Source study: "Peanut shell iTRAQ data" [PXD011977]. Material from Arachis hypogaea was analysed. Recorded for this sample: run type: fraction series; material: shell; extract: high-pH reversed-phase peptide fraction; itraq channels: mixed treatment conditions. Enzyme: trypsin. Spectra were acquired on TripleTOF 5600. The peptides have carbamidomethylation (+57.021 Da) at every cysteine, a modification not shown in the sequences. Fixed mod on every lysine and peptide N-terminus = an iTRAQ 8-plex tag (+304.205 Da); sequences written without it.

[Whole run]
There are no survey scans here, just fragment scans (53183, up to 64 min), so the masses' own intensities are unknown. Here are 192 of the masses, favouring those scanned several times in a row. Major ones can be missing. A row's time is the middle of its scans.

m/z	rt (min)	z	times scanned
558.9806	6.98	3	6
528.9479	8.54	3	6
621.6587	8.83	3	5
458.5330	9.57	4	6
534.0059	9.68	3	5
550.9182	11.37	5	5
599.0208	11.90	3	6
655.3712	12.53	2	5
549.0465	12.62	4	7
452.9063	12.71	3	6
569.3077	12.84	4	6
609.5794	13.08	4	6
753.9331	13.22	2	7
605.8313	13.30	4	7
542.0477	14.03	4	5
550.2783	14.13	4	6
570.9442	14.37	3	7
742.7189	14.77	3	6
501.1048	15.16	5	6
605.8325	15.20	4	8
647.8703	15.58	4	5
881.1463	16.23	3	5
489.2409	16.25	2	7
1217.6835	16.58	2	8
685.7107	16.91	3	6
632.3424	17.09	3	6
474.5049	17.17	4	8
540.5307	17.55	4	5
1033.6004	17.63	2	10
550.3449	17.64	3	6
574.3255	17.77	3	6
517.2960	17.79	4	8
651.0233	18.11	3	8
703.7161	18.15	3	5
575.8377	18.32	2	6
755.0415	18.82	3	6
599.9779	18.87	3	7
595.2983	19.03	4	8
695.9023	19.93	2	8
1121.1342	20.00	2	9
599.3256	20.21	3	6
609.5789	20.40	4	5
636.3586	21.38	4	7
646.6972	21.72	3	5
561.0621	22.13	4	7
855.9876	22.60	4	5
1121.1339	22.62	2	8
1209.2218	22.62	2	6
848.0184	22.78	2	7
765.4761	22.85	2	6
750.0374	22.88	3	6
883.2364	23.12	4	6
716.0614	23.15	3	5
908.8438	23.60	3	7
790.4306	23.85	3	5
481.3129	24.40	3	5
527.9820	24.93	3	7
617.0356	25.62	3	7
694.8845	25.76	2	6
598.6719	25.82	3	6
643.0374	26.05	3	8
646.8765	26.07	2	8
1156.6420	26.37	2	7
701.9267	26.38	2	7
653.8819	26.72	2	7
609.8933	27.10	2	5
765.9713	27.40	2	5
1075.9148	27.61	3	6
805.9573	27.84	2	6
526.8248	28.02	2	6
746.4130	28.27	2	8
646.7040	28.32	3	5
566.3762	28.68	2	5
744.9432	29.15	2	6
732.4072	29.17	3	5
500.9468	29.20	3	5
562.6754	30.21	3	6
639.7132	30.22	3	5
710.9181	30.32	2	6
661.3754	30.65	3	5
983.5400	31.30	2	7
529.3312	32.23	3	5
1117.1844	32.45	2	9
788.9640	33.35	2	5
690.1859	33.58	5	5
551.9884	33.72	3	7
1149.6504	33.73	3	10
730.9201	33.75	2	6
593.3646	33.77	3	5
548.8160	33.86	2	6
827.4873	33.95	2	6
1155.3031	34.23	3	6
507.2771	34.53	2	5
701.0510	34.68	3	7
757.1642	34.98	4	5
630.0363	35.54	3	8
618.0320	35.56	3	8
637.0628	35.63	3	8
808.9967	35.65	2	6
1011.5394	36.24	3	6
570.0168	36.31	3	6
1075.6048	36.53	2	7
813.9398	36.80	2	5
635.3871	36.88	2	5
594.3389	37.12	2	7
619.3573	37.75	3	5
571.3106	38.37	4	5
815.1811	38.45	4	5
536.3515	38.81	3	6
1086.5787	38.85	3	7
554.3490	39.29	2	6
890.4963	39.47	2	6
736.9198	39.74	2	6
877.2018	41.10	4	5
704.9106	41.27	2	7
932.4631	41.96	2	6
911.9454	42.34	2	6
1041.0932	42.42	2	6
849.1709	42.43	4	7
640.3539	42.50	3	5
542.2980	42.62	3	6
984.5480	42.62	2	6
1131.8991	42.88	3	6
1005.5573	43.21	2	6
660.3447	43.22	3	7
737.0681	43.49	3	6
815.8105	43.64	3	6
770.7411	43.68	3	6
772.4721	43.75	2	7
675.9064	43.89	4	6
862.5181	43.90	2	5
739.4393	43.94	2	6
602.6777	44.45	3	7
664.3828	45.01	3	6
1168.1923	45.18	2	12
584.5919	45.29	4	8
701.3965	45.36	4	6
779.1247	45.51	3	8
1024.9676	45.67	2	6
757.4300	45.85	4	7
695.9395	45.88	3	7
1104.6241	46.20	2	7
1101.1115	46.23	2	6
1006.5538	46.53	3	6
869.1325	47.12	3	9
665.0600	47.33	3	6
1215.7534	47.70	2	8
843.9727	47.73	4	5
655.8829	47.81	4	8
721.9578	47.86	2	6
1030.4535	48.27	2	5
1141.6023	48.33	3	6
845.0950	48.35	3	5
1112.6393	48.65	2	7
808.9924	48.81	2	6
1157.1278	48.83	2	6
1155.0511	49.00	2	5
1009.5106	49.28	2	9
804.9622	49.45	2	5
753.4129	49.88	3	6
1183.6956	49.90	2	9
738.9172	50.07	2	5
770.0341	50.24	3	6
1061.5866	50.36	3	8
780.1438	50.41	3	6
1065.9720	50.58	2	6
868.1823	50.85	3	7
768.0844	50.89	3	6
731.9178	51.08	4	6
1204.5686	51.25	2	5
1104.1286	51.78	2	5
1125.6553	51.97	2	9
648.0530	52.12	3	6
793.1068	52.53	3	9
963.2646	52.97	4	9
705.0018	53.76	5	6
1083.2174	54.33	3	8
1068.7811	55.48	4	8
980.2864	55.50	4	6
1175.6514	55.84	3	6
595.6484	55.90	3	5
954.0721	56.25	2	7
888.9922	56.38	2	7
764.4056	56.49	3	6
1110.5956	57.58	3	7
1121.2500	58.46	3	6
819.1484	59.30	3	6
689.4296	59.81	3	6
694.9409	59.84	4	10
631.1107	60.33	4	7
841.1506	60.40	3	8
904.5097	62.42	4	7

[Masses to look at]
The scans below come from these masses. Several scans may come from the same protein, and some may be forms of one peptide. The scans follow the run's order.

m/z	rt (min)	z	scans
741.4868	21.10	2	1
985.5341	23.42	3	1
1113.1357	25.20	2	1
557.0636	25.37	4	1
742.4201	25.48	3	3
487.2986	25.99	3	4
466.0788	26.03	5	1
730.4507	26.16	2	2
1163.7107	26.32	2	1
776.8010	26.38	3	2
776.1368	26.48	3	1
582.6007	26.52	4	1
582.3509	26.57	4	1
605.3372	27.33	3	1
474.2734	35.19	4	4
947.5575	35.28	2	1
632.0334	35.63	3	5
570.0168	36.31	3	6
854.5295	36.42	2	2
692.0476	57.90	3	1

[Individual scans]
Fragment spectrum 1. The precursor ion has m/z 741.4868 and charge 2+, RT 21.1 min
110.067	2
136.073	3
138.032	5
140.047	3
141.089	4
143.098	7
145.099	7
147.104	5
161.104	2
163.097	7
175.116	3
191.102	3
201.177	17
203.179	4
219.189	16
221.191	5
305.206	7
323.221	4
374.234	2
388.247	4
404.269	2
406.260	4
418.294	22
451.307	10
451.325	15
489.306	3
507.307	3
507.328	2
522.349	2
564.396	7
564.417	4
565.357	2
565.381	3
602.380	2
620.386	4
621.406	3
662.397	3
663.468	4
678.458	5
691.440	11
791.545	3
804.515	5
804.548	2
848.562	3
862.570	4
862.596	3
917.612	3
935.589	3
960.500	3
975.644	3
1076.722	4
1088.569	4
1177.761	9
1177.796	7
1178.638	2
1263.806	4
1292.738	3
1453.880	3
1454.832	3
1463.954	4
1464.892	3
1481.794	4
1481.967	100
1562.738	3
Top candidate: TTLAILNK, 0.99
Assigned peaks:
m/z 451.33: y1
m/z 565.36: y2
m/z 678.46: y3
m/z 862.57: y5
m/z 975.64: y6
m/z 406.26: b1
m/z 507.31: b2
m/z 620.39: b3
m/z 691.44: b4
m/z 804.52: b5
m/z 917.61: b6
m/z 489.31: b2-H2O
m/z 602.38: b3-H2O

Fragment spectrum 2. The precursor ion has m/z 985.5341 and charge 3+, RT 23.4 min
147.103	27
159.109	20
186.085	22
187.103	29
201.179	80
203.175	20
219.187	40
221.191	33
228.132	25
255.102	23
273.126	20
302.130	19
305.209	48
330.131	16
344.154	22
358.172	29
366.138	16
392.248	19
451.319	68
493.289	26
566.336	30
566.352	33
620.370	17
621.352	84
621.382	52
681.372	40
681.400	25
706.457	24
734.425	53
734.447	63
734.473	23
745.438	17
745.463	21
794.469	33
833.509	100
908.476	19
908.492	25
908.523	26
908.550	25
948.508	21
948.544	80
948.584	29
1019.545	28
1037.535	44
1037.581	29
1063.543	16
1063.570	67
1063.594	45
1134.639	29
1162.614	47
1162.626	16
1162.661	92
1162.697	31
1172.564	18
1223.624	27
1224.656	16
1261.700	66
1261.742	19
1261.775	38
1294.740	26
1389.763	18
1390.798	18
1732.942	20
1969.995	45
Top candidate: STQIVDNVVQGSQASVENIDDK, 0.99
Assigned peaks:
m/z 451.32: y1
m/z 566.35: y2
m/z 681.37: y3
m/z 794.47: y4
m/z 908.49: y5
m/z 1037.54: y6
m/z 1223.62: y8
m/z 392.25: b1
m/z 493.29: b2
m/z 621.35: b3
m/z 734.43: b4
m/z 833.51: b5
m/z 948.54: b6
m/z 1019.55: y6-H2O
m/z 344.15: GSQA internal

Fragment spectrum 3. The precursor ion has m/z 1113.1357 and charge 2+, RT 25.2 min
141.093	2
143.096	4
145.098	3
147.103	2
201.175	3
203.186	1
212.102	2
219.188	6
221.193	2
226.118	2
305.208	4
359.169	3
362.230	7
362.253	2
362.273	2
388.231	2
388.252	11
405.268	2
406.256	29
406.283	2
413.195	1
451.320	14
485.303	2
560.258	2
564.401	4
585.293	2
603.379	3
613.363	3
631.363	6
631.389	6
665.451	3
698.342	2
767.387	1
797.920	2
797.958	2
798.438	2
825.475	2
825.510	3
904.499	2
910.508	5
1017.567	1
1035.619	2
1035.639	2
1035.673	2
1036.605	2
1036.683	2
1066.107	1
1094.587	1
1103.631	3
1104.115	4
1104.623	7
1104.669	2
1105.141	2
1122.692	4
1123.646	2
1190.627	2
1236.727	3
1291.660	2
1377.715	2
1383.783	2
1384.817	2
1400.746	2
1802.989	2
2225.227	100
Top candidate: TPQPNFNSPLCTLK, 0.99
Assigned peaks:
m/z 451.32: y1
m/z 564.40: y2
m/z 665.45: y3
m/z 825.48: y4
m/z 1035.62: y6
m/z 1383.78: y9
m/z 797.92: y11^2
m/z 406.26: b1
m/z 631.36: b3
m/z 1190.63: b8
m/z 1400.75: b10
m/z 485.30: b2-H2O
m/z 613.36: b3-H2O
m/z 603.38: a3
m/z 1104.12: precursor-H2O^2
m/z 1104.62: precursor-NH3^2
m/z 2225.23: precursor
m/z 359.17: PNF internal

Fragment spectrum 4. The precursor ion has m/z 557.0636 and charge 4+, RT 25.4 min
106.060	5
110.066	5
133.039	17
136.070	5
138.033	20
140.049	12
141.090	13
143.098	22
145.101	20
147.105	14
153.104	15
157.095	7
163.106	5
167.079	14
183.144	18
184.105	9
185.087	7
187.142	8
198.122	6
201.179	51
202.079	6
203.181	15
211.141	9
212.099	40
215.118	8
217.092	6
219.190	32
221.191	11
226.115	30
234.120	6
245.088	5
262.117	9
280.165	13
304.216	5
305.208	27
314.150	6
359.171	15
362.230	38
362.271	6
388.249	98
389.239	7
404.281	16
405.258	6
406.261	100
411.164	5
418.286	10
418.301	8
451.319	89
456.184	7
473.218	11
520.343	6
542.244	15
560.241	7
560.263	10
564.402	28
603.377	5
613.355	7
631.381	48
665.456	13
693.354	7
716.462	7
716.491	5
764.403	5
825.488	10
The same neutral mass as scan 3, at another charge and at about the same time. Recurring here: that scan's b1, y1, y2, y3 and y4.
Top candidate: TPQPNFNSPLCTLK, 0.90
Assigned peaks:
m/z 451.32: y1
m/z 564.40: y2
m/z 665.46: y3
m/z 825.49: y4
m/z 406.26: b1
m/z 631.38: b3
m/z 613.36: b3-H2O
m/z 603.38: a3
m/z 359.17: PNF internal
m/z 473.22: PNFN internal

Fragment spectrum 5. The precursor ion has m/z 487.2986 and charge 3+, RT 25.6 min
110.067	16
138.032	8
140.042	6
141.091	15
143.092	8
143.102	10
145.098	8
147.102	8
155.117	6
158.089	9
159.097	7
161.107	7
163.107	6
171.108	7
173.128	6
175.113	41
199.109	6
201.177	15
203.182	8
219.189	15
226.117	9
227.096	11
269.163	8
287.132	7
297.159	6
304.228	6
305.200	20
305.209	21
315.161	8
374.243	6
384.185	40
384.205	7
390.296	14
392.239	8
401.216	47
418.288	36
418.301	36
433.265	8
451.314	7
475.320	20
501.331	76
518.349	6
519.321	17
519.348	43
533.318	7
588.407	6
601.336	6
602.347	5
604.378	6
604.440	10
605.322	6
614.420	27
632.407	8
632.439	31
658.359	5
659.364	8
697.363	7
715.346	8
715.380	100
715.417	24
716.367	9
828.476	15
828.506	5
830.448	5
Top candidate: ITIIGGSIPER, 0.99
Assigned peaks:
m/z 401.22: y3
m/z 601.34: y5
m/z 658.36: y6
m/z 715.38: y7
m/z 418.30: b1
m/z 519.35: b2
m/z 632.44: b3
m/z 697.36: y7-H2O
m/z 614.42: b3-H2O
m/z 604.44: a3

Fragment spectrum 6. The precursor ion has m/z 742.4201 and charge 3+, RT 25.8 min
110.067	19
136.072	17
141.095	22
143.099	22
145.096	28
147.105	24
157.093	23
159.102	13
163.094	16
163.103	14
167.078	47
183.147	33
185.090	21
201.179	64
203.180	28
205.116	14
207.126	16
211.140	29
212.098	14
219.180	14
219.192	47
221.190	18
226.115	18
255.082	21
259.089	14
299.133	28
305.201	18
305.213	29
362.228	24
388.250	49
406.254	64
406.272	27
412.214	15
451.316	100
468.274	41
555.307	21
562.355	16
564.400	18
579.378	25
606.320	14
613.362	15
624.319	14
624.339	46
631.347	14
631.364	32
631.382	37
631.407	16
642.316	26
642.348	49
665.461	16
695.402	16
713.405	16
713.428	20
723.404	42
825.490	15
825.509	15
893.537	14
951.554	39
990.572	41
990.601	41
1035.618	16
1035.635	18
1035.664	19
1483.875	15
The same neutral mass as scan 4, at another charge and at about the same time. The peaks in common include scan 4's b1, y1, y2, y3 and y4.
Top candidate: TPQPNFNSPLCTLK, 0.99
Assigned peaks:
m/z 451.32: y1
m/z 564.40: y2
m/z 665.46: y3
m/z 825.49: y4
m/z 1035.62: y6
m/z 406.25: b1
m/z 631.36: b3
m/z 613.36: b3-H2O
m/z 305.21: cleaved tag

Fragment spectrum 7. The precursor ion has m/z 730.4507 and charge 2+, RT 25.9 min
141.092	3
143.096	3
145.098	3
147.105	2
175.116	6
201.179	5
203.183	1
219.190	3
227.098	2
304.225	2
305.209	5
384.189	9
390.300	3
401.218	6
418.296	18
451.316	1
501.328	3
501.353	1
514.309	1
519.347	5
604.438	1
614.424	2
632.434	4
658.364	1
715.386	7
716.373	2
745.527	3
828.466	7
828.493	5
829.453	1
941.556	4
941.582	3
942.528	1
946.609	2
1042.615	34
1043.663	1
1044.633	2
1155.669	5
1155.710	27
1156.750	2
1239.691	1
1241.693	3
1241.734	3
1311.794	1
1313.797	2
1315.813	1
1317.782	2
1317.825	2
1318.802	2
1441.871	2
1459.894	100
Same neutral mass as scan 5, at another charge and at about the same time. Shared peaks include scan 5's b1, b2, b3, y3, y6 and y7.
Top candidate: ITIIGGSIPER, 0.99
Assigned peaks:
m/z 175.12: y1
m/z 401.22: y3
m/z 514.31: y4
m/z 658.36: y6
m/z 715.39: y7
m/z 828.47: y8
m/z 941.56: y9
m/z 1042.62: y10
m/z 418.30: b1
m/z 519.35: b2
m/z 632.43: b3
m/z 745.53: b4
m/z 946.61: b7
m/z 1156.75: b9
m/z 384.19: y3-NH3
m/z 501.33: b2-H2O
m/z 614.42: b3-H2O
m/z 390.30: a1
m/z 604.44: a3
m/z 1459.89: precursor

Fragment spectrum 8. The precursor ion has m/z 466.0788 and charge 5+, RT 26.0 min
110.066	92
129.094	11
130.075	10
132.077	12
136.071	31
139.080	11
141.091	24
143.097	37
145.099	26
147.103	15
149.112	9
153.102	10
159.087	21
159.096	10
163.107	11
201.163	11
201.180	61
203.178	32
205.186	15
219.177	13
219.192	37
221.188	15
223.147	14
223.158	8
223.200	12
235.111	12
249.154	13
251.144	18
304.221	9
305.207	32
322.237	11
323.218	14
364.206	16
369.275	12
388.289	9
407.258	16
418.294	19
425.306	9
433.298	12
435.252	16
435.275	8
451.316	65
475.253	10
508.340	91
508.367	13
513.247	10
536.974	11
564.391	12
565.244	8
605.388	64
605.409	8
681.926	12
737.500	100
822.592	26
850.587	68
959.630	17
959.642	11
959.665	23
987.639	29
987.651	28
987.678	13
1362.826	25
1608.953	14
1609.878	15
Top candidate: KIHLFDMDIPGK, 0.99
Assigned peaks:
m/z 451.32: y1
m/z 508.34: y2
m/z 605.39: y3
m/z 737.50: b1
m/z 850.59: b2
m/z 987.65: b3
m/z 1362.83: b6
m/z 681.93: b6^2
m/z 536.97: b8^3
m/z 822.59: a2
m/z 959.67: a3

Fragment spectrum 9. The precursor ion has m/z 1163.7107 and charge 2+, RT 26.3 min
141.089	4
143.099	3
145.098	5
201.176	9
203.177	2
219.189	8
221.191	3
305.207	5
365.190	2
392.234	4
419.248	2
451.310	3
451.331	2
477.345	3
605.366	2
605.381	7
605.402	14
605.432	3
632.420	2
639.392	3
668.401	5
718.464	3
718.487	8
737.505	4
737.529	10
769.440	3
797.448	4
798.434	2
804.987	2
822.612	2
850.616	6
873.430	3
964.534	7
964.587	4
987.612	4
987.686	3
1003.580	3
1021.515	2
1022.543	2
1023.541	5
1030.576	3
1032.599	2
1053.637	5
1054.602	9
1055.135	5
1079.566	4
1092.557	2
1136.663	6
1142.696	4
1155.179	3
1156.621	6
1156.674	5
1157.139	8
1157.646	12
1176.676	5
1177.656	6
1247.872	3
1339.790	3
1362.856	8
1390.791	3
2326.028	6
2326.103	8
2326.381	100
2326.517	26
The same neutral mass as scan 8, in a different charge state and at about the same time. Recurring here: that scan's b1, b6, y1 and y3.
Top candidate: KIHLFDMDIPGK, 0.90
Assigned peaks:
m/z 451.31: y1
m/z 605.40: y3
m/z 718.49: y4
m/z 964.53: y6
m/z 1079.57: y7
m/z 737.51: b1
m/z 1362.86: b6
m/z 822.61: a2
m/z 1155.18: precursor-NH3^2

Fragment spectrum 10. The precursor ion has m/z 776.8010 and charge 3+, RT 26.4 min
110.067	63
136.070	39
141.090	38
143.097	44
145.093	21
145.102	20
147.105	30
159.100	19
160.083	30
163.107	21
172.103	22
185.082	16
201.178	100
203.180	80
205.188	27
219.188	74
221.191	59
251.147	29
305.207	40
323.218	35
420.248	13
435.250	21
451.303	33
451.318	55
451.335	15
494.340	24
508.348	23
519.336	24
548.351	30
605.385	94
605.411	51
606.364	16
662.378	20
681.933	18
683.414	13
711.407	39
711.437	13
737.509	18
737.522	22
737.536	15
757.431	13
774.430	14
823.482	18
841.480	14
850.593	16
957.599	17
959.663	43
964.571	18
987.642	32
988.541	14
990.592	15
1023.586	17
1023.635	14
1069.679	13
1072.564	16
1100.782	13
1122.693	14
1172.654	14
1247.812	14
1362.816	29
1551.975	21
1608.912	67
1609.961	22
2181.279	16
Top candidate: KIHLFDMDIPGK picked at isotope +2, 0.99
Assigned peaks:
m/z 451.32: y1
m/z 508.35: y2
m/z 605.39: y3
m/z 737.51: b1
m/z 850.59: b2
m/z 987.64: b3
m/z 494.34: b3^2
m/z 1247.81: b5
m/z 1362.82: b6
m/z 681.93: b6^2
m/z 1608.91: b8
m/z 959.66: a3

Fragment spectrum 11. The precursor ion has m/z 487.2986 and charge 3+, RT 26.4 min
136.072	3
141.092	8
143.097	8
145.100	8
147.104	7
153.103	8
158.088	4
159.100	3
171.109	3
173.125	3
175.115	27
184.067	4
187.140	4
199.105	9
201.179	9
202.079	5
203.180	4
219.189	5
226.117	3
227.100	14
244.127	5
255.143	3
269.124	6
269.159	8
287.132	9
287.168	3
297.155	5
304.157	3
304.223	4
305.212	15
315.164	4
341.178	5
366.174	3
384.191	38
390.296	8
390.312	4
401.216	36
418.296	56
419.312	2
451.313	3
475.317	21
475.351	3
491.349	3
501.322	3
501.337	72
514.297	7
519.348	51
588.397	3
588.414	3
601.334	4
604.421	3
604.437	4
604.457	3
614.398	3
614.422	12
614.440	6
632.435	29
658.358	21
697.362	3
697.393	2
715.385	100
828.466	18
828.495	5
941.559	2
Same precursor as scan 5. Shared peaks include scan 5's b1, b2, b3, y3, y5, y6 and y7.
Top candidate: ITIIGGSIPER, 0.99
Assigned peaks:
m/z 304.16: y2
m/z 401.22: y3
m/z 514.30: y4
m/z 601.33: y5
m/z 658.36: y6
m/z 715.39: y7
m/z 828.47: y8
m/z 941.56: y9
m/z 418.30: b1
m/z 519.35: b2
m/z 632.44: b3
m/z 287.13: y2-NH3
m/z 384.19: y3-NH3
m/z 697.36: y7-H2O
m/z 501.34: b2-H2O
m/z 614.42: b3-H2O
m/z 390.30: a1
m/z 491.35: a2
m/z 604.44: a3
m/z 305.21: cleaved tag

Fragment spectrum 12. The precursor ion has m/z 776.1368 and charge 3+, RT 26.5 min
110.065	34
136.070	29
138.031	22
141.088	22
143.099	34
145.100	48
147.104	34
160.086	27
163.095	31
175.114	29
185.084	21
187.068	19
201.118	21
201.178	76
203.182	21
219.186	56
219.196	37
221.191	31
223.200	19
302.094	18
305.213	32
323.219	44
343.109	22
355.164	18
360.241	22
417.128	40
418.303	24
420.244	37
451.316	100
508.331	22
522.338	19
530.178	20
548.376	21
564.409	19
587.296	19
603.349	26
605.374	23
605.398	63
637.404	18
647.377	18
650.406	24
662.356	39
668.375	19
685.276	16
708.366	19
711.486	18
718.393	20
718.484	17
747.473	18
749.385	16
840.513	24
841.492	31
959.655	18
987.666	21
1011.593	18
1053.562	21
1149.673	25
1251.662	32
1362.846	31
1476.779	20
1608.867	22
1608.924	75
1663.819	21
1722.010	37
Same neutral mass as scan 9, at another charge and at about the same time. Recurring here: scan 9's b6, y1, y3 and y4.
Top candidate: KIHLFDMDIPGK, 0.95
Assigned peaks:
m/z 451.32: y1
m/z 605.40: y3
m/z 718.48: y4
m/z 1476.78: y10
m/z 987.67: b3
m/z 1362.85: b6
m/z 1608.92: b8
m/z 1722.01: b9
m/z 959.66: a3
m/z 305.21: cleaved tag

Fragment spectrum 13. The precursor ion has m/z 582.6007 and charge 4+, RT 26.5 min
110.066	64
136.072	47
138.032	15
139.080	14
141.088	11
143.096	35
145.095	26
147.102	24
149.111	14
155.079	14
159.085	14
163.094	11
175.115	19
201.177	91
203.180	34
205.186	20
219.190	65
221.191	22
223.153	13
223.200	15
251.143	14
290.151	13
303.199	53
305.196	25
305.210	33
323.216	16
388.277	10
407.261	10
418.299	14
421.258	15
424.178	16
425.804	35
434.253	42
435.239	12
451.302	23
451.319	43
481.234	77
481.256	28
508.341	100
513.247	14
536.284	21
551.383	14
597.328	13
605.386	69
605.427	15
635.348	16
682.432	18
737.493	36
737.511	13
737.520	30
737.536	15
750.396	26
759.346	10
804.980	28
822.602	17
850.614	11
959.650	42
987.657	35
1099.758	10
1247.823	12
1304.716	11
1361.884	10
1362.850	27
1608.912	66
Top candidate: KIHLFDMDIPGK picked at isotope +1, 0.99
Assigned peaks:
m/z 451.32: y1
m/z 508.34: y2
m/z 605.39: y3
m/z 303.20: y3^2
m/z 737.51: b1
m/z 850.61: b2
m/z 425.80: b2^2
m/z 987.66: b3
m/z 1247.82: b5
m/z 1362.85: b6
m/z 1608.91: b8
m/z 822.60: a2
m/z 959.65: a3
m/z 513.25: HLFD internal

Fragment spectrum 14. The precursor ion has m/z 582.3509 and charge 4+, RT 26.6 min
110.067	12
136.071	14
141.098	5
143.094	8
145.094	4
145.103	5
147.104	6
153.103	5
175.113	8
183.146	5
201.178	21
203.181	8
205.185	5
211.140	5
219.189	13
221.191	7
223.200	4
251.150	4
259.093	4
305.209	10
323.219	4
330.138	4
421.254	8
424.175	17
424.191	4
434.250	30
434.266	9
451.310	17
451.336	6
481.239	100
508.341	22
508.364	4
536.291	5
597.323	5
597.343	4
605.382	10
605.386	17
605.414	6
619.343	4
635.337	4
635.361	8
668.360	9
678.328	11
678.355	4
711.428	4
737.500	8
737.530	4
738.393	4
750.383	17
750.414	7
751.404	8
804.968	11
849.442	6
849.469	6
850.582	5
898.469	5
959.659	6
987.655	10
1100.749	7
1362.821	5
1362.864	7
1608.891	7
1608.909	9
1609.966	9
Same neutral mass as scan 12, at another charge and at about the same time. Shared peaks include scan 12's b3, b6, b8, y1 and y3.
Top candidate: KIHLFDMDIPGK, 0.99
Assigned peaks:
m/z 451.31: y1
m/z 508.34: y2
m/z 605.39: y3
m/z 737.50: b1
m/z 850.58: b2
m/z 987.66: b3
m/z 1100.75: b4
m/z 1362.82: b6
m/z 1608.91: b8
m/z 804.97: b8^2
m/z 959.66: a3
m/z 305.21: cleaved tag

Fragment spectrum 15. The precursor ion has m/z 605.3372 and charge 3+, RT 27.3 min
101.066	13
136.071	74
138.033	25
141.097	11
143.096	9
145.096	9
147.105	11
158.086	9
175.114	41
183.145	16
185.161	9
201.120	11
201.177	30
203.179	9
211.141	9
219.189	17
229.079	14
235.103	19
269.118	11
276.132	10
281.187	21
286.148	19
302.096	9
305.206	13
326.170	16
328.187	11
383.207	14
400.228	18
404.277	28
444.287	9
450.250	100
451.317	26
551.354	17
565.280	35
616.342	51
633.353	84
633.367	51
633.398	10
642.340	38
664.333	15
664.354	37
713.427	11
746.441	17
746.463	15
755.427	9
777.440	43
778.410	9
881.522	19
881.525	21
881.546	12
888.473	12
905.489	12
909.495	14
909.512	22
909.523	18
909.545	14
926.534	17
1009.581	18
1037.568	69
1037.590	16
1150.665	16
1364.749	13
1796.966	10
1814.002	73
Top candidate: RGDLYQLVDFQR, 0.99
Assigned peaks:
m/z 450.25: y3
m/z 565.28: y4
m/z 664.33: y5
m/z 777.44: y6
m/z 905.49: y7
m/z 633.37: b3
m/z 746.44: b4
m/z 909.51: b5
m/z 1037.57: b6
m/z 1150.67: b7
m/z 1364.75: b9
m/z 286.15: y2-NH3
m/z 888.47: y7-NH3
m/z 616.34: b3-NH3
m/z 881.52: a5
m/z 1009.58: a6
m/z 1814.00: precursor
m/z 328.19: LVD internal

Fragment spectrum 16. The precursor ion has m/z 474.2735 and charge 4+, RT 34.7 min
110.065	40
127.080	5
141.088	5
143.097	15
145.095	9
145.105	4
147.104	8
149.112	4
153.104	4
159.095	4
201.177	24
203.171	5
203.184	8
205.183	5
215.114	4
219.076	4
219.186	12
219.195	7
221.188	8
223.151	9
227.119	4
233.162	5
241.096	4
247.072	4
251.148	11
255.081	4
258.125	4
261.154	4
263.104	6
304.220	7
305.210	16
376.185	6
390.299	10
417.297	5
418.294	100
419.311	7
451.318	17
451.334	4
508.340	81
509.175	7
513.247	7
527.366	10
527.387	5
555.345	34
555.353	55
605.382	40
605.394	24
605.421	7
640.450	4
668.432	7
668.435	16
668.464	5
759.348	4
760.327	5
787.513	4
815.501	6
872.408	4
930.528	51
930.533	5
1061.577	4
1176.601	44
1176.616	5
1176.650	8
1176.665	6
Relative to scan 8, the neutral mass is about 432.29 Da lighter. Recurring here: scan 8's y1, y2 and y3. Shifted by that mass: scan 8's b2 to 418.29 (b1 here), b3 to 555.35 (b2 here), b6 to 930.53 (b5 here).
Top candidate: IHLFDMDIPGK, 0.99
Assigned peaks:
m/z 451.32: y1
m/z 508.34: y2
m/z 605.39: y3
m/z 418.29: b1
m/z 555.35: b2
m/z 668.44: b3
m/z 815.50: b4
m/z 930.53: b5
m/z 1061.58: b6
m/z 1176.60: b7
m/z 390.30: a1
m/z 527.37: a2
m/z 640.45: a3
m/z 787.51: a4
m/z 247.07: DM internal
m/z 251.15: HL internal
m/z 263.10: FD internal
m/z 376.19: LFD internal
m/z 513.25: HLFD internal
m/z 305.21: cleaved tag

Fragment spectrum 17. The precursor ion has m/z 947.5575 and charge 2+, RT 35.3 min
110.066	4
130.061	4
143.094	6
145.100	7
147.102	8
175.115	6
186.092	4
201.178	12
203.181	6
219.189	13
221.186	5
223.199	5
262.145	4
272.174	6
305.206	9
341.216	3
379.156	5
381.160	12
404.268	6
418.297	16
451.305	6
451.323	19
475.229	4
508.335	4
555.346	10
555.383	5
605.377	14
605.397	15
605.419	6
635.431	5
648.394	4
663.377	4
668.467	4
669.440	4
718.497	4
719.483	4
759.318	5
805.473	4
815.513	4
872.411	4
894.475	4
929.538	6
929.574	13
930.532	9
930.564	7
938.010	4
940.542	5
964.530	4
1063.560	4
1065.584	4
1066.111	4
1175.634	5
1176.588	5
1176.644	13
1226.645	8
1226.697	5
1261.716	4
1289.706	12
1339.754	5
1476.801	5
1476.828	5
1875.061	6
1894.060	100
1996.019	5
Same neutral mass as scan 16, at another charge. Shared peaks include that scan's b1, b2, b4, b5, b7, y1, y2 and y3.
Top candidate: IHLFDMDIPGK, 0.99
Assigned peaks:
m/z 451.32: y1
m/z 508.34: y2
m/z 605.40: y3
m/z 964.53: y6
m/z 1226.65: y8
m/z 1476.80: y10
m/z 418.30: b1
m/z 555.35: b2
m/z 815.51: b4
m/z 930.53: b5
m/z 1176.59: b7
m/z 1289.71: b8

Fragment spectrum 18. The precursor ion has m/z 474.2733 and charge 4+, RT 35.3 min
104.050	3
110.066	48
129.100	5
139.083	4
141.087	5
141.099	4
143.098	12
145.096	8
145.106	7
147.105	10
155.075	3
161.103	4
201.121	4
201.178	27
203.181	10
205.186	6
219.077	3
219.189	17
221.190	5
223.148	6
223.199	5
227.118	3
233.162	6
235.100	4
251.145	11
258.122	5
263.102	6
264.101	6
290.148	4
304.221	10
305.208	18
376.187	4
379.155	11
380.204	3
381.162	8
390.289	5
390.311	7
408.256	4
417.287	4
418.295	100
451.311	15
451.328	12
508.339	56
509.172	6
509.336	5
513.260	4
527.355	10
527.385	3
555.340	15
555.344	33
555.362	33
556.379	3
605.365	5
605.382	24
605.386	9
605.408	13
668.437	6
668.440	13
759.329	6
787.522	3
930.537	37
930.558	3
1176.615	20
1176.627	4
Same precursor as scan 16. The peaks in common include scan 16's b1, b2, b3, b5, b7, y1, y2 and y3.
Top candidate: IHLFDMDIPGK, 0.99
Assigned peaks:
m/z 451.31: y1
m/z 508.34: y2
m/z 605.39: y3
m/z 418.30: b1
m/z 555.36: b2
m/z 668.44: b3
m/z 408.26: b4^2
m/z 930.54: b5
m/z 1176.62: b7
m/z 527.36: a2
m/z 376.19: LFD internal
m/z 509.17: FDMD internal

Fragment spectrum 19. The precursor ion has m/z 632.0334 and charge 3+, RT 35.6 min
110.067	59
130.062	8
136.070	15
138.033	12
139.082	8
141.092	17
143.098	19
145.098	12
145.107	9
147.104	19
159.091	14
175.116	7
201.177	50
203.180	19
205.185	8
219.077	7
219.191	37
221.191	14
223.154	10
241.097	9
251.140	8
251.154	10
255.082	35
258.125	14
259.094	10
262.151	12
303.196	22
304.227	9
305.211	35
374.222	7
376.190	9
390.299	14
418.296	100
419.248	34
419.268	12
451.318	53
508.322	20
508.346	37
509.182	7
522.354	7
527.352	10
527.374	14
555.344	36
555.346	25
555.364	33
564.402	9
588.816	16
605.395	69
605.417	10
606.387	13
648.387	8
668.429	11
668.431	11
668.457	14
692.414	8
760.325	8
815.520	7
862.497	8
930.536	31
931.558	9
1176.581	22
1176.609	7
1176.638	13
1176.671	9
The same neutral mass as scan 16, at another charge. The peaks in common include scan 16's b2, b3, b4, b5, b7, y1, y2 and y3.
Top candidate: IHLFDMDIPGK, 0.99
Assigned peaks:
m/z 451.32: y1
m/z 508.35: y2
m/z 605.40: y3
m/z 303.20: y3^2
m/z 418.30: b1
m/z 555.36: b2
m/z 668.43: b3
m/z 815.52: b4
m/z 930.54: b5
m/z 1176.61: b7
m/z 588.82: b7^2
m/z 390.30: a1
m/z 527.35: a2
m/z 376.19: LFD internal

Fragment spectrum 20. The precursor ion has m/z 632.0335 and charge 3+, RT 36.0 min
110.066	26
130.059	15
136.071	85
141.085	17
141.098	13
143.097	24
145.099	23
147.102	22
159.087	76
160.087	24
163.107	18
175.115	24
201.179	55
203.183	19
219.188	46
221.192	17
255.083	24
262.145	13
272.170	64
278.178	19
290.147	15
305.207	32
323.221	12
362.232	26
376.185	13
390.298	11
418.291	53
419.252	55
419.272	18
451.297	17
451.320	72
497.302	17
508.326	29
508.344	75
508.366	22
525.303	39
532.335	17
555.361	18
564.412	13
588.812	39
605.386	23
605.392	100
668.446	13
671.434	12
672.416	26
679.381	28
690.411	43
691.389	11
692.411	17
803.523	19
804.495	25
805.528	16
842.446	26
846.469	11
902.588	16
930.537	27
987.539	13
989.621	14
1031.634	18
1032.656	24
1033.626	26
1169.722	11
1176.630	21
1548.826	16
Same precursor as scan 19 and at about the same time. Shared peaks include that scan's b1, b2, b3, b5, b7^2, y1, y2 and y3.
Top candidate: IHLFDMDIPGK, 0.99
Assigned peaks:
m/z 451.32: y1
m/z 508.34: y2
m/z 605.39: y3
m/z 418.29: b1
m/z 555.36: b2
m/z 278.18: b2^2
m/z 668.45: b3
m/z 930.54: b5
m/z 588.81: b7^2
m/z 390.30: a1
m/z 376.19: LFD internal

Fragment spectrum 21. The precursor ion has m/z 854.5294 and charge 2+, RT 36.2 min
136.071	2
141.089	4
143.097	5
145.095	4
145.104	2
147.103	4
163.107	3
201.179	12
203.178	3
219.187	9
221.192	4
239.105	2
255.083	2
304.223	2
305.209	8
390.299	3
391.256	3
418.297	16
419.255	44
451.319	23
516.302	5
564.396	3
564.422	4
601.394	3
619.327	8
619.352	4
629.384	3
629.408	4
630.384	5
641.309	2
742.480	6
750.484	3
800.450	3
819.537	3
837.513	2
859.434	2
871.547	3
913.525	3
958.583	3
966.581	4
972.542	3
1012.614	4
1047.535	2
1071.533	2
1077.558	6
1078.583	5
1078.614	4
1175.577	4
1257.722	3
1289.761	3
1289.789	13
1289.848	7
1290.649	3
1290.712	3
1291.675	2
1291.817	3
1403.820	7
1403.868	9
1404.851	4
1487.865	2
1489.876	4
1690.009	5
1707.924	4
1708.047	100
Top candidate: NPILESWIK, 0.99
Assigned peaks:
m/z 451.32: y1
m/z 564.40: y2
m/z 750.48: y3
m/z 837.51: y4
m/z 1289.79: y8
m/z 419.26: b1
m/z 516.30: b2
m/z 629.38: b3
m/z 742.48: b4
m/z 1257.72: b8
m/z 391.26: a1
m/z 601.39: a3

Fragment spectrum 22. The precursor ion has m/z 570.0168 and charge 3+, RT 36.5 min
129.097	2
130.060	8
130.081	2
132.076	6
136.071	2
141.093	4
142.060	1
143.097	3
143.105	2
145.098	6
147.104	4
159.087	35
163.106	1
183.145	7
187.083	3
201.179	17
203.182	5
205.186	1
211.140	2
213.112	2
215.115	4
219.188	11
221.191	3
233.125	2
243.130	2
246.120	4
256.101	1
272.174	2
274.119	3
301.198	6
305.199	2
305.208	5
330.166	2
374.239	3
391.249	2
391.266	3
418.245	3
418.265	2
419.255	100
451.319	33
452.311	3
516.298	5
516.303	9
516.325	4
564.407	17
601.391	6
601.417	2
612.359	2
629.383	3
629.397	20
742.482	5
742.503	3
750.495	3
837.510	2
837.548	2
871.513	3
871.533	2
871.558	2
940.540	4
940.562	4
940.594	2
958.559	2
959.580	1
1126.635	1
Same neutral mass as scan 21, in a different charge state and at about the same time. Shared peaks include scan 21's b1, b2, b3, b4, y1, y2, y3 and y4.
Top candidate: NPILESWIK, 0.99
Assigned peaks:
m/z 451.32: y1
m/z 564.41: y2
m/z 750.50: y3
m/z 837.51: y4
m/z 419.26: b1
m/z 516.30: b2
m/z 629.40: b3
m/z 742.48: b4
m/z 871.51: b5
m/z 958.56: b6
m/z 612.36: b3-NH3
m/z 940.54: b6-H2O
m/z 1126.64: b7-H2O
m/z 391.27: a1
m/z 601.39: a3
m/z 274.12: SW internal
m/z 330.17: LES internal

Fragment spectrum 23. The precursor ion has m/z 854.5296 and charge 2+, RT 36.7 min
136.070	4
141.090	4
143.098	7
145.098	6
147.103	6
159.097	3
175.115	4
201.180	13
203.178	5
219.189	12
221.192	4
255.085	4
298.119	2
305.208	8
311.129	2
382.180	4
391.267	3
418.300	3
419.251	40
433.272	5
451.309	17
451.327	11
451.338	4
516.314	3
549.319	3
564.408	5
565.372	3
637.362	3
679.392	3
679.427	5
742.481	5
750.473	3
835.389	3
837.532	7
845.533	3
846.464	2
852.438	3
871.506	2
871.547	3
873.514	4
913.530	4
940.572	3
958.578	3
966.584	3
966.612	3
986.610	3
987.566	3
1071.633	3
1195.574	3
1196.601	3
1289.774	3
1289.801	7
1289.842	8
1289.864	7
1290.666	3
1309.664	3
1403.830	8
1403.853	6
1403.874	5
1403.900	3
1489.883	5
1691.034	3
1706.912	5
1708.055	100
The same precursor as scan 21 and at about the same time. Recurring here: scan 21's b1, b2, b4, y1, y2, y3 and y8.
Top candidate: NPILESWIK, 0.99
Assigned peaks:
m/z 451.31: y1
m/z 564.41: y2
m/z 750.47: y3
m/z 1289.77: y8
m/z 419.25: b1
m/z 516.31: b2
m/z 742.48: b4
m/z 871.51: b5
m/z 391.27: a1
m/z 305.21: cleaved tag

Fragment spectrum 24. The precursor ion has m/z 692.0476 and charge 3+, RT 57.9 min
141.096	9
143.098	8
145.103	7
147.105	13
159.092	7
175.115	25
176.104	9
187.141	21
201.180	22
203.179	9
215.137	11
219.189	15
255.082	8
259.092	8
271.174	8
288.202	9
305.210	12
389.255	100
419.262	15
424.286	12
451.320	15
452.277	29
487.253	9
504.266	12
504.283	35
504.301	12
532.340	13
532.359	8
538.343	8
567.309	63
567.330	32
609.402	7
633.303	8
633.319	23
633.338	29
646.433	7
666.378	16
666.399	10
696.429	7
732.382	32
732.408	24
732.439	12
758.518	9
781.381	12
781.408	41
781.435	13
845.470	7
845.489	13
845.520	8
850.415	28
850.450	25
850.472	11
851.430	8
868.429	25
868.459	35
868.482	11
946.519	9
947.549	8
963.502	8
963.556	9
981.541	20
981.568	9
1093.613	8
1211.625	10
Top candidate: FDVDSLFTLVEN(deam)TLR, 0.99
Assigned peaks:
m/z 288.20: y2
m/z 389.26: y3
m/z 504.28: y4
m/z 633.32: y5
m/z 732.38: y6
m/z 845.47: y7
m/z 946.52: y8
m/z 452.28: b1
m/z 567.31: b2
m/z 666.38: b3
m/z 781.41: b4
m/z 868.43: b5
m/z 271.17: y2-NH3
m/z 487.25: y4-NH3
m/z 850.42: b5-H2O
m/z 963.50: b6-H2O
m/z 1211.63: b8-H2O
m/z 424.29: a1
m/z 215.14: TL internal
m/z 305.21: cleaved tag

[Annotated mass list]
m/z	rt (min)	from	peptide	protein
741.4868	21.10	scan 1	TTLAILNK	Protein SIEVE ELEMENT OCCLUSION B (A0A445BHW9)
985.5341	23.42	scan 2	STQIVDNVVQGSQASVENIDDK	Protein SIEVE ELEMENT OCCLUSION B (A0A445BHW9)
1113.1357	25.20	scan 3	TPQPNFNSPLCTLK	Protein SIEVE ELEMENT OCCLUSION B (A0A445BHW9)
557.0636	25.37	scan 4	TPQPNFNSPLCTLK	Protein SIEVE ELEMENT OCCLUSION B (A0A445BHW9)
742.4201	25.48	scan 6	TPQPNFNSPLCTLK	Protein SIEVE ELEMENT OCCLUSION B (A0A445BHW9)
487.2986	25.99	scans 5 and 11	ITIIGGSIPER	CN hydrolase domain-containing protein (A0A445B273)
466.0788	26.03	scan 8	KIHLFDMDIPGK	CN hydrolase domain-containing protein (A0A445B273)
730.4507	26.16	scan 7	ITIIGGSIPER	CN hydrolase domain-containing protein (A0A445B273)
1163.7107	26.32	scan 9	KIHLFDMDIPGK	CN hydrolase domain-containing protein (A0A445B273)
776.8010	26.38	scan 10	KIHLFDMDIPGK picked at isotope +2	CN hydrolase domain-containing protein (A0A445B273)
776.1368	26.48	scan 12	KIHLFDMDIPGK	CN hydrolase domain-containing protein (A0A445B273)
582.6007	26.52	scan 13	KIHLFDMDIPGK picked at isotope +1	CN hydrolase domain-containing protein (A0A445B273)
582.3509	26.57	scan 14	KIHLFDMDIPGK	CN hydrolase domain-containing protein (A0A445B273)
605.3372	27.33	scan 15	RGDLYQLVDFQR	CN hydrolase domain-containing protein (A0A445B273)
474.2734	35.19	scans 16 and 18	IHLFDMDIPGK	CN hydrolase domain-containing protein (A0A445B273)
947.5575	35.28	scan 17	IHLFDMDIPGK	CN hydrolase domain-containing protein (A0A445B273)
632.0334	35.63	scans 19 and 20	IHLFDMDIPGK	CN hydrolase domain-containing protein (A0A445B273)
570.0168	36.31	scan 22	NPILESWIK	Protein SIEVE ELEMENT OCCLUSION B (A0A445BHW9)
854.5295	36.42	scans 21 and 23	NPILESWIK	Protein SIEVE ELEMENT OCCLUSION B (A0A445BHW9)
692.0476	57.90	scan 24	FDVDSLFTLVEN(deam)TLR	Protein SIEVE ELEMENT OCCLUSION B (A0A445BHW9)

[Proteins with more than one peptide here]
- Scans 1, 2, 3, 4, 6, 21, 22, 23 and 24: 5 peptides of Protein SIEVE ELEMENT OCCLUSION B (Ahy_A09g043248, A0A445BHW9). These scans cover residues 43-57, 59-94, 113-120 and 472-480 of its 671 residues.
- Scans 5, 7, 8, 9, 10, 11, 12, 13, 14, 15, 16, 17, 18, 19 and 20: 4 peptides of CN hydrolase domain-containing protein (Ahy_A10g047315, A0A445B273). These scans cover residues 182-192, 216-227 and 369-380 of its 384 residues.